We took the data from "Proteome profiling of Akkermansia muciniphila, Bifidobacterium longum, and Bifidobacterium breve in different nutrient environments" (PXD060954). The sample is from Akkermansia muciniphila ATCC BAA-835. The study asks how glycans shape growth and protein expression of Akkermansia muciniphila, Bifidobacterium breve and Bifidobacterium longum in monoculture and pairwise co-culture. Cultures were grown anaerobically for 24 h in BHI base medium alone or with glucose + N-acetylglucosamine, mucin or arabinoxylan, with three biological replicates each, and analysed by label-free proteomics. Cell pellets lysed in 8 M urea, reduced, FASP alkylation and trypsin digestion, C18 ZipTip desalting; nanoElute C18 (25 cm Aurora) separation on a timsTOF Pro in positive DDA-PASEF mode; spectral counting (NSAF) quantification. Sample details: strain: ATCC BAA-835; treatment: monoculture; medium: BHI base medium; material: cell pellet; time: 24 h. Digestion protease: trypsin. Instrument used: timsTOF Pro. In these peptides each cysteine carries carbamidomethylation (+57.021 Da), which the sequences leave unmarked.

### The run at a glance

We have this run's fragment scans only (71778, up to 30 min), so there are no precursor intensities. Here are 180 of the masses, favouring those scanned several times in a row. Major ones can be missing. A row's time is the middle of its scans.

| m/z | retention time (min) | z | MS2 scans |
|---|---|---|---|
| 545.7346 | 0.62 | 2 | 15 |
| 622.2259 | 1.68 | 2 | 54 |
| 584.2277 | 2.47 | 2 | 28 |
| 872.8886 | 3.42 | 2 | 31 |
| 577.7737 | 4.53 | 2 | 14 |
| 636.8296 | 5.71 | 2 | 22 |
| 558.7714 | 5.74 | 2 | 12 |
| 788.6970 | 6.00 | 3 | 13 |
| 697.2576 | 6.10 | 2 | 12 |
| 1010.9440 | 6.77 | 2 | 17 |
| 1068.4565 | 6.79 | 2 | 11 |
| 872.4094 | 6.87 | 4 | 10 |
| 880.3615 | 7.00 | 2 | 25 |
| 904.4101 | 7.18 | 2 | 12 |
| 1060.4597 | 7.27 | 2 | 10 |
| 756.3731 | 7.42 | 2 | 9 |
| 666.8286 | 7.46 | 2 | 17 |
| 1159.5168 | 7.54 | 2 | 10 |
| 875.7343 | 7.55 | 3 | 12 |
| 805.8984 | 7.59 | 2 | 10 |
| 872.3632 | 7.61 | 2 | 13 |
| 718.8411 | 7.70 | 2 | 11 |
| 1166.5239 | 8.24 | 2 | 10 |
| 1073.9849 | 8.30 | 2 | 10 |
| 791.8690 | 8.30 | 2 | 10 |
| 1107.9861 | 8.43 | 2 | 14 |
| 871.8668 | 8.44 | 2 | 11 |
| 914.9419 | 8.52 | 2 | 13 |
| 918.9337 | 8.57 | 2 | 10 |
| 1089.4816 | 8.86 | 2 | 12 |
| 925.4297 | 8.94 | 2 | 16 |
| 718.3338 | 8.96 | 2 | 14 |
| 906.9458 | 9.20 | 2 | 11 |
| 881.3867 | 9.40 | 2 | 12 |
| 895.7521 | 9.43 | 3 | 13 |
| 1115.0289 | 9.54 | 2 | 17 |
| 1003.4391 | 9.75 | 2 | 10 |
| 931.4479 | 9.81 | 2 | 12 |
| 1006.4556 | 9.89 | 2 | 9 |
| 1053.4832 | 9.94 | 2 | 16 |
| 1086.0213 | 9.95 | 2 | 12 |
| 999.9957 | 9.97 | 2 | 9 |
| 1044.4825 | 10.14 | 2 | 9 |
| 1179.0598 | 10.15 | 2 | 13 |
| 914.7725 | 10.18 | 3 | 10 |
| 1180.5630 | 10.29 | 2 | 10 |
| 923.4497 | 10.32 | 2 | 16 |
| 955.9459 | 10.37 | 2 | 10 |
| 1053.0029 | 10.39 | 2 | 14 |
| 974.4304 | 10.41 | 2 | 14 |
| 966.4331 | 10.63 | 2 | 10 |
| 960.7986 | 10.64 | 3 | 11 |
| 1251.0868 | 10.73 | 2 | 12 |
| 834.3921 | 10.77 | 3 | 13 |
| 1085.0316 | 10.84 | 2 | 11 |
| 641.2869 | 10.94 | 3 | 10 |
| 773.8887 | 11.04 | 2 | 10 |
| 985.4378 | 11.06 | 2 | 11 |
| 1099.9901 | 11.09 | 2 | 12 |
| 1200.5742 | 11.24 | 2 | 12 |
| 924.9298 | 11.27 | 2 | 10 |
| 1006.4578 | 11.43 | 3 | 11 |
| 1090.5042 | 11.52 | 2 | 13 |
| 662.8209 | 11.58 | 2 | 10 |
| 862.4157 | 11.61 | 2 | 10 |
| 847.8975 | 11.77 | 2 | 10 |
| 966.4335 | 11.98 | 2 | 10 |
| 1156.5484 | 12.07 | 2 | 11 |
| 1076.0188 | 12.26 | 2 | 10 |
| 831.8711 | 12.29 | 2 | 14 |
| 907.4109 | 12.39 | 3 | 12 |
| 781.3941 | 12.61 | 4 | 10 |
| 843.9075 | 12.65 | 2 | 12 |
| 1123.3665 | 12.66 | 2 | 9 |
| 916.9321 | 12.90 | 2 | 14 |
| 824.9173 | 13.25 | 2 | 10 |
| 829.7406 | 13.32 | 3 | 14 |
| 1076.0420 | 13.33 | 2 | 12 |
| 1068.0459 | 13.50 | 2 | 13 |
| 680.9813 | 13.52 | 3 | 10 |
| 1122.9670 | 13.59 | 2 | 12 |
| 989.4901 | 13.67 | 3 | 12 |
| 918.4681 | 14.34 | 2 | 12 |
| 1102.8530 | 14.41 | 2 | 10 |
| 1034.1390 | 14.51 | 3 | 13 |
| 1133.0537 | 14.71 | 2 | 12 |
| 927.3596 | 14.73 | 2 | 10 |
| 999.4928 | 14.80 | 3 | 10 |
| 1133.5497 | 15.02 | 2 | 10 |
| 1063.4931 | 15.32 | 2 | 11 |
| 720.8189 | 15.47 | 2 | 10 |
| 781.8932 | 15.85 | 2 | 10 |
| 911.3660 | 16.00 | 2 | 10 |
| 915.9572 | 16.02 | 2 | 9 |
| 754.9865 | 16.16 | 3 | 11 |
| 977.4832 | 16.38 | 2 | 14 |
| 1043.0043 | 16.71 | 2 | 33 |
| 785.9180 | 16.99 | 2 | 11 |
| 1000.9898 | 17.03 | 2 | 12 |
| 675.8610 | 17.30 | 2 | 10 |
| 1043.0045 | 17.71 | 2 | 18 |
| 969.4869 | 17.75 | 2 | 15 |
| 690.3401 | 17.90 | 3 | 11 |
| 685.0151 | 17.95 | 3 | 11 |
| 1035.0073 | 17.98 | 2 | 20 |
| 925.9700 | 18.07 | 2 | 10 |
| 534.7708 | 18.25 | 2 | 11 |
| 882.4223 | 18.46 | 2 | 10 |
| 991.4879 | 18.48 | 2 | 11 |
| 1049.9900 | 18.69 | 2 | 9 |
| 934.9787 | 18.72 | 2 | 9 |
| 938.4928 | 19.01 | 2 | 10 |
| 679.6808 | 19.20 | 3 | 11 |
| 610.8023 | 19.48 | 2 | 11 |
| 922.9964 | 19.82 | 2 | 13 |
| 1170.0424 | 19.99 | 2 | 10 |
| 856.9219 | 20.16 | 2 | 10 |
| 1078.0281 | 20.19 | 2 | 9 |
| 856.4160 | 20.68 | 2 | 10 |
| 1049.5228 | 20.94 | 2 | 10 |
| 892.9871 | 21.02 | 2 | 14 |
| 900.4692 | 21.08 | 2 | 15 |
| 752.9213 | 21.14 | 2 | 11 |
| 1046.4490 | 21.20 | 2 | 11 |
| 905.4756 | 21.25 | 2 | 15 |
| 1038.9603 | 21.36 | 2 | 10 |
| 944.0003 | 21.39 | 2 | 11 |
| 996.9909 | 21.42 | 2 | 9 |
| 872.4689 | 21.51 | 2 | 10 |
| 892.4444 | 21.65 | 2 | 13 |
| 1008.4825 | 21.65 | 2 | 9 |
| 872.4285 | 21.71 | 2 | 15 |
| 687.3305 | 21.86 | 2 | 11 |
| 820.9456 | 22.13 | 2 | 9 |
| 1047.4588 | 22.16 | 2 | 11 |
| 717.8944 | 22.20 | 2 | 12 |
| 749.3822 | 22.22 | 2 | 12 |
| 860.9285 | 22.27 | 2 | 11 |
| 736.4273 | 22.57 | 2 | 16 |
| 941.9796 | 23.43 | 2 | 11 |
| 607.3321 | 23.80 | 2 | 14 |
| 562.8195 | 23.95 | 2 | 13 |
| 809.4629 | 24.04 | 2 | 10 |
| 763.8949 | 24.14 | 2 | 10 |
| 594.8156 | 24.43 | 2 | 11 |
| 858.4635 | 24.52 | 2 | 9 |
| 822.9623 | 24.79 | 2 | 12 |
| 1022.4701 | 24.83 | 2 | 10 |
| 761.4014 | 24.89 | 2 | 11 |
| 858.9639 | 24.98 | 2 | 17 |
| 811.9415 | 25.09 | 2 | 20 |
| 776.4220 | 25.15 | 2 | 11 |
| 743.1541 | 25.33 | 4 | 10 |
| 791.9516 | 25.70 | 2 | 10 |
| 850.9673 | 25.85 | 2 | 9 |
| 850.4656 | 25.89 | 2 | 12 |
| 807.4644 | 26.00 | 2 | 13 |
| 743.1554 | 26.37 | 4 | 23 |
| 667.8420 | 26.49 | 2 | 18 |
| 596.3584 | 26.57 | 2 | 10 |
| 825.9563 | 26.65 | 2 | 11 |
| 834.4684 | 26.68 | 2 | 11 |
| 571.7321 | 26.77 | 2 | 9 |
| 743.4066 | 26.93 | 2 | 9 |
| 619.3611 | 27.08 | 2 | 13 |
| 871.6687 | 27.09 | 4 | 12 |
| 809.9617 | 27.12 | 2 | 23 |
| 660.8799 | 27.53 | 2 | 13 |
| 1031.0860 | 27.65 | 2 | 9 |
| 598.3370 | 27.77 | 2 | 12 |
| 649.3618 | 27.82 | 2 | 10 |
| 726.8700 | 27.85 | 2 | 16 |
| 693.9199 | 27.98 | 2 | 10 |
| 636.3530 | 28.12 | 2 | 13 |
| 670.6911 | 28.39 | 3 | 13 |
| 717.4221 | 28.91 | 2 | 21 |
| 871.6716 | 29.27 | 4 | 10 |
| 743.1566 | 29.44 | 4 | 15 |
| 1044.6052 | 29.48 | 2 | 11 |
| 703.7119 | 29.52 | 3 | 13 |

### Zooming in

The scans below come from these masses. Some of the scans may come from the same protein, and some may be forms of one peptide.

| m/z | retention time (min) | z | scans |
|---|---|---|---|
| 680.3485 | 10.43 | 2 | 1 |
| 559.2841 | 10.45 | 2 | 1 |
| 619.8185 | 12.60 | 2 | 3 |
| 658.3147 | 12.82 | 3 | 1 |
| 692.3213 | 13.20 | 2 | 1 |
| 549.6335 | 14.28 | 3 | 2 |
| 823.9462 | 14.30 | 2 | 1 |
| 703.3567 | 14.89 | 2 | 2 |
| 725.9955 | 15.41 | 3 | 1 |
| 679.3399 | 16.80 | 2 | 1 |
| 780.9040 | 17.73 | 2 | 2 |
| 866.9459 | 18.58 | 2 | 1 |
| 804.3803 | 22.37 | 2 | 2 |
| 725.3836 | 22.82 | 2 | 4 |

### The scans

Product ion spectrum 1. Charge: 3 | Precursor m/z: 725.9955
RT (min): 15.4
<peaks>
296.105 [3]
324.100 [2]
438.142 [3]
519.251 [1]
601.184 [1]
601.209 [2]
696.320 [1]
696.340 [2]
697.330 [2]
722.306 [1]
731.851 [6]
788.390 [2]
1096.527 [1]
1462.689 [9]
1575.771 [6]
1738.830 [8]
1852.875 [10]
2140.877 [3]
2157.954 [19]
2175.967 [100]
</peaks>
Leading candidate: CYNYLAGTHTYDVVENTR, 90%
Annotation: 519.251 y4; 1096.527 y9; 1462.689 y13; 731.851 y13^2; 1575.771 y14; 788.390 y14^2; 1738.830 y15; 1852.875 y16; 324.100 b2; 438.142 b3; 601.209 b4; 296.105 a2; 2175.967 prec

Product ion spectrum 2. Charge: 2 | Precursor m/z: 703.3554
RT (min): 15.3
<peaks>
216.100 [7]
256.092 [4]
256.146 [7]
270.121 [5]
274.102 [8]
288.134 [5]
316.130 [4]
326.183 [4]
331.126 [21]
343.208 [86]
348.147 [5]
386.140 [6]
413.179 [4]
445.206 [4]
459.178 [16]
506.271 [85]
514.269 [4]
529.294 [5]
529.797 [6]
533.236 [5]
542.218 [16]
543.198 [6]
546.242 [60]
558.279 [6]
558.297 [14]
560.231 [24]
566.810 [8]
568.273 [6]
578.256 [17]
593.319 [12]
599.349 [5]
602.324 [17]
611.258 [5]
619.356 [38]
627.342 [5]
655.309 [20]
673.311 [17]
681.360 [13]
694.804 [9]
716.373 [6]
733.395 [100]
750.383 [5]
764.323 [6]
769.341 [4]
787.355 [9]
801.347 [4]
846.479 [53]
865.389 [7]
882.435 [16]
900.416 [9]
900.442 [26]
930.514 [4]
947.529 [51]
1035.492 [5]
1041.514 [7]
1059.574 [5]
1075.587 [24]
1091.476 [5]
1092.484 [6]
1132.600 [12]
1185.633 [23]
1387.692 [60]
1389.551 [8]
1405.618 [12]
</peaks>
Leading candidate: DSAGQTLNLYPAR, 99%
Annotation: 343.208 y3; 506.271 y4; 619.356 y5; 733.395 y6; 846.479 y7; 947.529 y8; 1075.587 y9; 1132.600 y10; 566.810 y10^2; 602.324 y11^2; 274.102 b3; 331.126 b4; 459.178 b5; 560.231 b6; 673.311 b7; 787.355 b8; 900.442 b9; 326.183 y3-17; 716.373 y6-17; 930.514 y8-17; 529.294 y9-18^2; 558.297 y10-17^2; 1185.633 y11-18; 593.319 y11-18^2; 256.092 b3-18; 542.218 b6-18; 543.198 b6-17; 655.309 b7-18; 769.341 b8-18; 882.435 b9-18; 529.797 y9-18^2+i

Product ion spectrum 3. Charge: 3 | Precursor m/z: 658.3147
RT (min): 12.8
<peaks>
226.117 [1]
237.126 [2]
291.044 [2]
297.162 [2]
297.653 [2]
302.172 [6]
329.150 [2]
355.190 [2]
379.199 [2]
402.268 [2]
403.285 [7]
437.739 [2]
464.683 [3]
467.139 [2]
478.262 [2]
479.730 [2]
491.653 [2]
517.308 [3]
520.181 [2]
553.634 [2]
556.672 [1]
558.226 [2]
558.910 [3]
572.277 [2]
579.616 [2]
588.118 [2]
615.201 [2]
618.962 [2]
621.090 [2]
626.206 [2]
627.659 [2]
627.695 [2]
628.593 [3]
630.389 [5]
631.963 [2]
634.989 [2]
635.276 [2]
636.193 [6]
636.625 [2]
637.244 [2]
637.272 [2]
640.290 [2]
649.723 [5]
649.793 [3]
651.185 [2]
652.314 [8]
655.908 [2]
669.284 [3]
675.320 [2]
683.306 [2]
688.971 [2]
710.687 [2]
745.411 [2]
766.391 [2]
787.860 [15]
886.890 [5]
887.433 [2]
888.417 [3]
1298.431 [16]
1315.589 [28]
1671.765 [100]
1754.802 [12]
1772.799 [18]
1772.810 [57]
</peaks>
Leading candidate: TVTPPTEEDEEDLDKVR, 90%
Annotation: 517.308 y4; 630.389 y5; 745.411 y6; 437.739 y7^2; 787.860 y13^2; 1671.765 y14; 1772.810 y15; 302.172 b3; 1754.802 y15-18; 478.262 b5-18; 652.314 prec-18^3

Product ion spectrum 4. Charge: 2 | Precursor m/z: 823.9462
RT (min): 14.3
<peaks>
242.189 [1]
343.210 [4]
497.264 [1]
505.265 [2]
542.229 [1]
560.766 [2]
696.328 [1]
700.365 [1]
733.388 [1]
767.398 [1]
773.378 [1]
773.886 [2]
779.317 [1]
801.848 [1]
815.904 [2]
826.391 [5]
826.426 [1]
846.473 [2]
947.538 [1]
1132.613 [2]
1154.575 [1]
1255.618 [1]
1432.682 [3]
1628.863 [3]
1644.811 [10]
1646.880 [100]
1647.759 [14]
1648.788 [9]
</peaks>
Relative to scan 2, the neutral mass is about 241.18 Da heavier. Shared peaks include scan 2's y3, y6, y7, y8 and y10. Shifted by that mass: scan 2's b5 to 700.365 (b7 here).
Leading candidate: LKDSAGQTLNLYPAR, 90%
Annotation: 343.210 y3; 733.388 y6; 846.473 y7; 947.538 y8; 1132.613 y10; 767.398 y14^2; 242.189 b2; 700.365 b7; 497.264 b5-18; 1646.880 prec

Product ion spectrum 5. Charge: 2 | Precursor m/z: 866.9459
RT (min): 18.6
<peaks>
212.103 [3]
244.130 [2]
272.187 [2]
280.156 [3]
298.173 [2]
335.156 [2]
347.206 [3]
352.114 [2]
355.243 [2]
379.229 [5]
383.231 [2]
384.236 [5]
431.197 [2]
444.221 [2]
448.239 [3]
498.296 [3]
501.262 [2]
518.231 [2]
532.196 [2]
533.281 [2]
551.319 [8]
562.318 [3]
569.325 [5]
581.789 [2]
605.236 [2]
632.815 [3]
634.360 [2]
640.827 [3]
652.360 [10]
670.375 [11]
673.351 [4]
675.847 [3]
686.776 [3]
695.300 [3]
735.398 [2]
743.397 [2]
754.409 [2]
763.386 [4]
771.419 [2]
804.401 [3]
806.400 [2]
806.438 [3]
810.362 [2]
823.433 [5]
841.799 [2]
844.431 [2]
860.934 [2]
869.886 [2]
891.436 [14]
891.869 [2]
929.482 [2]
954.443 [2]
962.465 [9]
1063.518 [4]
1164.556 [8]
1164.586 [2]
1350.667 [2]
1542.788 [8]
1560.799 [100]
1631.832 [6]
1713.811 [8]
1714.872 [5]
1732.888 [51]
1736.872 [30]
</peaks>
Leading candidate: TAPLSVTTASDQLLCR, 99%
Annotation: 335.156 y2; 448.239 y3; 804.401 y6; 891.436 y7; 962.465 y8; 1063.518 y9; 1164.556 y10; 1350.667 y12; 675.847 y12^2; 1560.799 y14; 1631.832 y15; 383.231 b4; 569.325 b6; 670.375 b7; 771.419 b8; 929.482 b10; 1542.788 y14-18; 551.319 b6-18; 652.360 b7-18; 1732.888 prec; 298.173 internal PLS

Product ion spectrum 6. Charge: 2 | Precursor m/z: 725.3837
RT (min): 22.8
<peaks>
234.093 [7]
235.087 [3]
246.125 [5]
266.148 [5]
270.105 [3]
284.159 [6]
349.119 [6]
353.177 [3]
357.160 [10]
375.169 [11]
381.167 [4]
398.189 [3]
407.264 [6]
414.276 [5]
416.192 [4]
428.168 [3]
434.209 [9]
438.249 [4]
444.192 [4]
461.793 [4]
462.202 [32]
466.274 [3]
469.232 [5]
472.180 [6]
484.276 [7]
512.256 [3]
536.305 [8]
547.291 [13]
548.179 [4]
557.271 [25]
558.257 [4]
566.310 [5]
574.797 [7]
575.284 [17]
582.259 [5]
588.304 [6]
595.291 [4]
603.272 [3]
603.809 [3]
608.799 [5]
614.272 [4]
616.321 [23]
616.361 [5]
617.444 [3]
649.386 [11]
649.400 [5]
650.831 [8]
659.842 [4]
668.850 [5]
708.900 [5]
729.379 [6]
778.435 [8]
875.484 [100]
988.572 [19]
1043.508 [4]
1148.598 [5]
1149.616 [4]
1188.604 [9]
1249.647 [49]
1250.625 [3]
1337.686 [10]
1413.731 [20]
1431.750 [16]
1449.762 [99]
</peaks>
Leading candidate: LSTCLPELEFIK, 99%
Annotation: 407.264 y3; 536.305 y4; 649.386 y5; 778.435 y6; 875.484 y7; 438.249 y7^2; 988.572 y8; 1148.598 y9; 574.797 y9^2; 1249.647 y10; 668.850 y11^2; 462.202 b4; 575.284 b5; 1043.508 b9; 616.321 y10-18^2; 659.842 y11-18^2; 284.159 b3-18; 444.192 b4-18; 557.271 b5-18; 434.209 a4; 547.291 a5; 1449.762 prec; 349.119 internal STC; 357.160 internal TCL-18; 375.169 internal TCL; 469.232 internal PELE; 729.379 internal PELEFI

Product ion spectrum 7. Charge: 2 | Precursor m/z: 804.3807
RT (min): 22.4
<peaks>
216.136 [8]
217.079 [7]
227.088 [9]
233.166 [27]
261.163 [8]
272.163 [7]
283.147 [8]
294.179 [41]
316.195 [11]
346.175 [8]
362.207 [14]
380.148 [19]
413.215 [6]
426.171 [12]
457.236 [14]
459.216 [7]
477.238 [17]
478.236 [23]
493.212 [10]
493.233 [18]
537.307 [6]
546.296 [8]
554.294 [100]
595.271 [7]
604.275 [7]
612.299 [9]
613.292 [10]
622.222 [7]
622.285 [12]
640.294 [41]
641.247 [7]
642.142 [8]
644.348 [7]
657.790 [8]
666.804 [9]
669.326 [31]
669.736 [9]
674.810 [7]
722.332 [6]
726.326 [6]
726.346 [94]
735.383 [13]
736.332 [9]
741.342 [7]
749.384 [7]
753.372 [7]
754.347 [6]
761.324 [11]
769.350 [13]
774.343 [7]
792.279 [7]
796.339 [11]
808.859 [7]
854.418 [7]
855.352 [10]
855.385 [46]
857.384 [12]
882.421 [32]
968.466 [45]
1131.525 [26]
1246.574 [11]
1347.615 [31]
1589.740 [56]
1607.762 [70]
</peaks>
Leading candidate: FLTDYLEGDPYFK, 99%
Annotation: 294.179 y2; 457.236 y3; 554.294 y4; 669.326 y5; 726.346 y6; 855.385 y7; 968.466 y8; 1131.525 y9; 1246.574 y10; 1347.615 y11; 261.163 b2; 362.207 b3; 477.238 b4; 640.294 b5; 753.372 b6; 882.421 b7; 722.332 y12-17^2; 459.216 b4-18; 622.285 b5-18; 735.383 b6-18; 233.166 a2; 612.299 a5; 1607.762 prec; 217.079 internal TD

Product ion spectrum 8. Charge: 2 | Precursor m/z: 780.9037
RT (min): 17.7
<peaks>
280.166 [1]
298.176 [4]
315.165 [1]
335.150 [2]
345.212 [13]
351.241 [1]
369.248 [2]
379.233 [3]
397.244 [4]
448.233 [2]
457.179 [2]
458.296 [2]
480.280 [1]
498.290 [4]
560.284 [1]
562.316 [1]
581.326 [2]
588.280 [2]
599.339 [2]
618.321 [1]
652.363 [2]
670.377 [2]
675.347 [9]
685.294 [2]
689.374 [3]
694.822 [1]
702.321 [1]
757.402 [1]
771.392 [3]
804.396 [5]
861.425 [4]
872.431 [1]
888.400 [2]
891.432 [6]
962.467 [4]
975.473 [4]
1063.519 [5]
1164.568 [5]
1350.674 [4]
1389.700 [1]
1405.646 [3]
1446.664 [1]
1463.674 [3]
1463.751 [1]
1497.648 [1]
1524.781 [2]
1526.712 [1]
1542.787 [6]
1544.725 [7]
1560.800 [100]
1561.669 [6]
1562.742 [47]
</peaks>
Against scan 5, the neutral mass is about 172.08 Da lighter. The peaks in common include scan 5's y2, y3, y6, y7, y8, y9, y10 and y12. Shifted by that mass: scan 5's b6 to 397.244 (b4 here), b7 to 498.290 (b5 here), b8 to 599.339 (b6 here), b10 to 757.402 (b8 here).
Leading candidate: PLSVTTASDQLLCR, 99%
Annotation: 335.150 y2; 448.233 y3; 689.374 y5; 804.396 y6; 891.432 y7; 962.467 y8; 1063.519 y9; 1164.568 y10; 1350.674 y12; 1463.751 y13; 298.176 b3; 397.244 b4; 498.290 b5; 599.339 b6; 670.377 b7; 757.402 b8; 872.431 b9; 280.166 b3-18; 379.233 b4-18; 480.280 b5-18; 581.326 b6-18; 652.363 b7-18; 369.248 a4; 1560.800 prec

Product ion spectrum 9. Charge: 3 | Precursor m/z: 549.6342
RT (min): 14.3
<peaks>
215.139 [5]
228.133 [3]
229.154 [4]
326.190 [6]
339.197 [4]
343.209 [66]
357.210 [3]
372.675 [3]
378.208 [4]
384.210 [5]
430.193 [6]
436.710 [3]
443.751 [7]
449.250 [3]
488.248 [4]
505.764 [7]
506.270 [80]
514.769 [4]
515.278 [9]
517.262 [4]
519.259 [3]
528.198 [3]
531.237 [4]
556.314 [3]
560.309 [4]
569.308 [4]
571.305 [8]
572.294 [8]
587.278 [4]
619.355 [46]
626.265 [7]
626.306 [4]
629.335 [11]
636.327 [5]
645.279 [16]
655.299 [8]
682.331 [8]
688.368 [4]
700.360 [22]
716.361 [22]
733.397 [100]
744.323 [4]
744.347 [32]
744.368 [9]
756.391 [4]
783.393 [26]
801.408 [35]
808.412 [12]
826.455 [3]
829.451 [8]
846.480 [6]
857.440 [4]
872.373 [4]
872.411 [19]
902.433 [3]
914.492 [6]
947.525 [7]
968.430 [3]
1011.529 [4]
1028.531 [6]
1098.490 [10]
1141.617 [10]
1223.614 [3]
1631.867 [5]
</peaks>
Same neutral mass as scan 4, at another charge and at about the same time. Shared peaks include scan 4's b7, y3, y6, y7 and y8.
Leading candidate: LKDSAGQTLNLYPAR, 99%
Annotation: 343.209 y3; 506.270 y4; 619.355 y5; 733.397 y6; 846.480 y7; 947.525 y8; 357.210 b3; 515.278 b5; 572.294 b6; 700.360 b7; 801.408 b8; 914.492 b9; 1028.531 b10; 514.769 b10^2; 1141.617 b11; 571.305 b11^2; 716.361 y6-17; 829.451 y7-17; 339.197 b3-18; 783.393 b8-18; 505.764 b10-18^2; 215.139 internal TL; 228.133 internal LN; 488.248 internal NLYP

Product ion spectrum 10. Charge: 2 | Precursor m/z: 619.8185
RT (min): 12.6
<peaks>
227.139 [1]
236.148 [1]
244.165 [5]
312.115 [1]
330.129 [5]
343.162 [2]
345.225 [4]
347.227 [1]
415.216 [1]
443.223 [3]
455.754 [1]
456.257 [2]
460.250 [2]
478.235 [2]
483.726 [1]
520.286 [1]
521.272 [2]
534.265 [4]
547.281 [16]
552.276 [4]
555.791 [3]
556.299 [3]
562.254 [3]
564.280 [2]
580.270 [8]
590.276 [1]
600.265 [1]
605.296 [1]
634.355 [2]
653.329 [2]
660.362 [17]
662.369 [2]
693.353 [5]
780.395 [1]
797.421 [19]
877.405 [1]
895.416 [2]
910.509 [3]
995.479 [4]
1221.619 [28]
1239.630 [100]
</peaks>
Leading candidate: INDYVFKDPK, 80% / INDVYFKDPK, 10%
These differ by one swap of neighbours.
Annotation (top candidate): 244.165 y2; 634.355 y5; 343.162 b3; 605.296 b5; 995.479 b8; 227.139 y2-17
Looks chimeric with: EAELHISDAVR, 2+, precursor 620.32. Ions: 330.129 b3; 345.225 y3; 460.250 y4; 547.281 y5; 580.270 b5; 693.353 b6; 797.421 y7; 895.416 b8; 910.509 y8

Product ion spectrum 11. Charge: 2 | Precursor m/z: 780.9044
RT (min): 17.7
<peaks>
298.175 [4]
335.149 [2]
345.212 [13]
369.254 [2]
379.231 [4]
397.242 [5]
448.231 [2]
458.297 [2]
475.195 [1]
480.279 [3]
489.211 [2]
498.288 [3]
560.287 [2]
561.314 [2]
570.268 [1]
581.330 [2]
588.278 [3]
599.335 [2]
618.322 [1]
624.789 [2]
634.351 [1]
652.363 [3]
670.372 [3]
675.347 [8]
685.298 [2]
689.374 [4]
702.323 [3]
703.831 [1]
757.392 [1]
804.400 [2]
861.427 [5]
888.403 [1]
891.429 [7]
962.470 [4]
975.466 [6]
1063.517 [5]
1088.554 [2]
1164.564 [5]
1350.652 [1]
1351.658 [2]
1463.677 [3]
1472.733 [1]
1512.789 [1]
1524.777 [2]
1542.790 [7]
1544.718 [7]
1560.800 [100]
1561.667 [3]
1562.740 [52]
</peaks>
Same precursor as scan 8 and at about the same time. The peaks in common include that scan's y3, y5, y6, y7, y8, y9, y10 and y12.
Leading candidate: PLSVTTASDQLLCR, 99%
Annotation: 335.149 y2; 448.231 y3; 561.314 y4; 689.374 y5; 804.400 y6; 891.429 y7; 962.470 y8; 1063.517 y9; 1164.564 y10; 1350.652 y12; 298.175 b3; 397.242 b4; 498.288 b5; 599.335 b6; 670.372 b7; 757.392 b8; 379.231 b4-18; 480.279 b5-18; 581.330 b6-18; 652.363 b7-18; 1560.800 prec; 1351.658 y12+i

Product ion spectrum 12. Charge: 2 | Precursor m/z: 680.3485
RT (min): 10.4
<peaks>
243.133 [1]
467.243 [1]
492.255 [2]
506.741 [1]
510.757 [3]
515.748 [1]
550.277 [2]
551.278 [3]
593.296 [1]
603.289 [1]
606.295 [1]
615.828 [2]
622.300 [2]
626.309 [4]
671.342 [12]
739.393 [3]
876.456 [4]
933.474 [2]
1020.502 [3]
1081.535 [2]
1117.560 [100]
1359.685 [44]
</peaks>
Leading candidate: EIPSGHINTTYK, 99%
Annotation: 626.309 y5; 739.393 y6; 876.456 y7; 933.474 y8; 467.243 y8^2; 1020.502 y9; 510.757 y9^2; 1117.560 y10; 615.828 y11^2; 243.133 b2; 550.277 y10-18^2; 603.289 b6-18; 671.342 prec-18^2; 1359.685 prec; 492.255 internal PSGHI; 606.295 internal PSGHIN

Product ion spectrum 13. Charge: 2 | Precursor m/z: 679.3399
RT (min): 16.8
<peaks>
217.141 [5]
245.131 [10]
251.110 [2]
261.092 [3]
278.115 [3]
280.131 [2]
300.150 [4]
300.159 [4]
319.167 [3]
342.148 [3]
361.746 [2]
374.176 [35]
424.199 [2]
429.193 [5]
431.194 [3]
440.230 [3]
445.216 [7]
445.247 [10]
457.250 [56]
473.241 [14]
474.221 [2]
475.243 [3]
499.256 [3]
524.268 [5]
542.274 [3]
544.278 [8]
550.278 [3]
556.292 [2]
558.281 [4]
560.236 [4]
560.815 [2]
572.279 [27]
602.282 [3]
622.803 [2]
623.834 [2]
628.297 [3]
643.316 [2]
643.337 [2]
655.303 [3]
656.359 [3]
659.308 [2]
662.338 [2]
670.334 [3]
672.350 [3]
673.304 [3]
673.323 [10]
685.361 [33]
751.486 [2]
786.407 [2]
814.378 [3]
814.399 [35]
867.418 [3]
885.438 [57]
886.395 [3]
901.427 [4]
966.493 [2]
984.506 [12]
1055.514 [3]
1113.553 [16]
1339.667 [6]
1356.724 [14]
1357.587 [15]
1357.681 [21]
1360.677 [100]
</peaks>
Leading candidate: LMEVAELDPQGR, 99%
Annotation: 457.250 y4; 572.279 y5; 685.361 y6; 814.399 y7; 885.438 y8; 984.506 y9; 1113.553 y10; 622.803 y11^2; 245.131 b2; 374.176 b3; 473.241 b4; 544.278 b5; 673.323 b6; 786.407 b7; 901.427 b8; 440.230 y4-17; 867.418 y8-18; 966.493 y9-18; 655.303 b6-18; 217.141 a2; 445.247 a4; 670.334 prec-18^2; 1357.681 prec; 261.092 internal ME; 429.193 internal EVAE; 431.194 internal MEVA

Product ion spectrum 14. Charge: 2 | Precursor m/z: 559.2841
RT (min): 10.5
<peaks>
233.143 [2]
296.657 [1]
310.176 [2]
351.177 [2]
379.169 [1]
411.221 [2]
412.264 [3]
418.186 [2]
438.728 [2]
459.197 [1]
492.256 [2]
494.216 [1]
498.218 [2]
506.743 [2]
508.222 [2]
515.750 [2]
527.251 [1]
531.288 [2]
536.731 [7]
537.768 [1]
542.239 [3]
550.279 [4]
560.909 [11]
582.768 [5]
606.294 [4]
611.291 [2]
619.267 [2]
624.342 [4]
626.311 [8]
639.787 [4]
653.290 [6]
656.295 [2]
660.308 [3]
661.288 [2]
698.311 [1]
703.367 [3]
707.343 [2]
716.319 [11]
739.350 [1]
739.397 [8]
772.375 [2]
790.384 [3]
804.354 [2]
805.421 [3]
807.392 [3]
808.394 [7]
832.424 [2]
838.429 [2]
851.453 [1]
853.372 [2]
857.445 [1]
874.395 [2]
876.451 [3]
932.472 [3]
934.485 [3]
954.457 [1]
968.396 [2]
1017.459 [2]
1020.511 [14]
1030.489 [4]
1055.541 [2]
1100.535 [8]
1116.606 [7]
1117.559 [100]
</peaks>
Against scan 12, this peptide measures about 242.13 Da lighter. Shared peaks include that scan's y5, y6, y7 and y9.
Leading candidate: PSGHINTTYK, 99%
Annotation: 310.176 y2; 411.221 y3; 626.311 y5; 739.397 y6; 876.451 y7; 438.728 y7^2; 1020.511 y9; 379.169 b4; 492.256 b5; 606.294 b6; 707.343 b7; 808.394 b8; 790.384 b8-18; 351.177 a4; 550.279 prec-18^2; 1117.559 prec

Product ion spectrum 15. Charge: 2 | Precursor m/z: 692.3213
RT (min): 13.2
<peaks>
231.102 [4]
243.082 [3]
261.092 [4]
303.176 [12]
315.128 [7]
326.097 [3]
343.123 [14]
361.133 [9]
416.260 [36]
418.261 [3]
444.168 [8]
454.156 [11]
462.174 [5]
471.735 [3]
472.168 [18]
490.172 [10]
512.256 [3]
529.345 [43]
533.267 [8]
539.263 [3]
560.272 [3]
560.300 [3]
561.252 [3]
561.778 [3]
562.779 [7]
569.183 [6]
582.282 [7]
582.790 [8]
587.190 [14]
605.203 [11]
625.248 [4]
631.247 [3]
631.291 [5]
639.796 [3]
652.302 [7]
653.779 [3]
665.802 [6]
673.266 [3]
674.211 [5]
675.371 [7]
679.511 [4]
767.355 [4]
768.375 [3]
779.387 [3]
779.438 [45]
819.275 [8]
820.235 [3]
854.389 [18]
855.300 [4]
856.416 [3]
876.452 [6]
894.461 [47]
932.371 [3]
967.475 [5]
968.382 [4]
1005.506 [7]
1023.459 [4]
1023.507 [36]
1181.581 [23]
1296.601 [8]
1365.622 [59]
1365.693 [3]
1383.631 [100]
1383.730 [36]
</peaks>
Leading candidate: SDGTEDSYILQR, 99%
Annotation: 303.176 y2; 416.260 y3; 529.345 y4; 779.438 y6; 894.461 y7; 1023.507 y8; 512.256 y8^2; 562.779 y9^2; 1181.581 y10; 1296.601 y11; 361.133 b4; 490.172 b5; 605.203 b6; 855.300 b8; 968.382 b9; 675.371 y5-17; 876.452 y7-18; 1005.506 y8-18; 582.282 y10-18^2; 639.796 y11-18^2; 343.123 b4-18; 472.168 b5-18; 587.190 b6-18; 1383.631 prec

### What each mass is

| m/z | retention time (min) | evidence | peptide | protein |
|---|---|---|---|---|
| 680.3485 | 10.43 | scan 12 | EIPSGHINTTYK | Aminoglycoside phosphotransferase (B2UQ31) |
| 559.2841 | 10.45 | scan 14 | PSGHINTTYK | Aminoglycoside phosphotransferase (B2UQ31) |
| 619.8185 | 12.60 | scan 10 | INDYVFKDPK (uncertain) | Aminoglycoside phosphotransferase (B2UQ31), if the peptide is right |
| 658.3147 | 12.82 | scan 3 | TVTPPTEEDEEDLDKVR | Aminoglycoside phosphotransferase (B2UQ31) |
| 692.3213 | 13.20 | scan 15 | SDGTEDSYILQR | Aminoglycoside phosphotransferase (B2UQ31) |
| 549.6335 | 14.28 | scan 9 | LKDSAGQTLNLYPAR | Aminoglycoside phosphotransferase (B2UQ31) |
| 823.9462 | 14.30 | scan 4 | LKDSAGQTLNLYPAR | Aminoglycoside phosphotransferase (B2UQ31) |
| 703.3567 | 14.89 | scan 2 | DSAGQTLNLYPAR | Aminoglycoside phosphotransferase (B2UQ31) |
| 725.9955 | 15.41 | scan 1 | CYNYLAGTHTYDVVENTR | Aminoglycoside phosphotransferase (B2UQ31) |
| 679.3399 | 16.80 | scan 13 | LMEVAELDPQGR | Aminoglycoside phosphotransferase (B2UQ31) |
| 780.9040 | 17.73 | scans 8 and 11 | PLSVTTASDQLLCR | Aminoglycoside phosphotransferase (B2UQ31) |
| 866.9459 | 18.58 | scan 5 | TAPLSVTTASDQLLCR | Aminoglycoside phosphotransferase (B2UQ31) |
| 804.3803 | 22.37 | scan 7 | FLTDYLEGDPYFK | Aminoglycoside phosphotransferase (B2UQ31) |
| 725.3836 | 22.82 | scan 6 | LSTCLPELEFIK | Aminoglycoside phosphotransferase (B2UQ31) |

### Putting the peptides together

- Scans 1, 2, 3, 4, 5, 6, 7, 8, 9, 11, 12, 13, 14 and 15: 12 peptides of Aminoglycoside phosphotransferase (Amuc_0729, B2UQ31). These scans cover residues 2-17, 36-47, 53-64, 95-109, 125-142, 183-206, 271-287 and 331-343 of its 385 residues. Scan 10 may belong here too.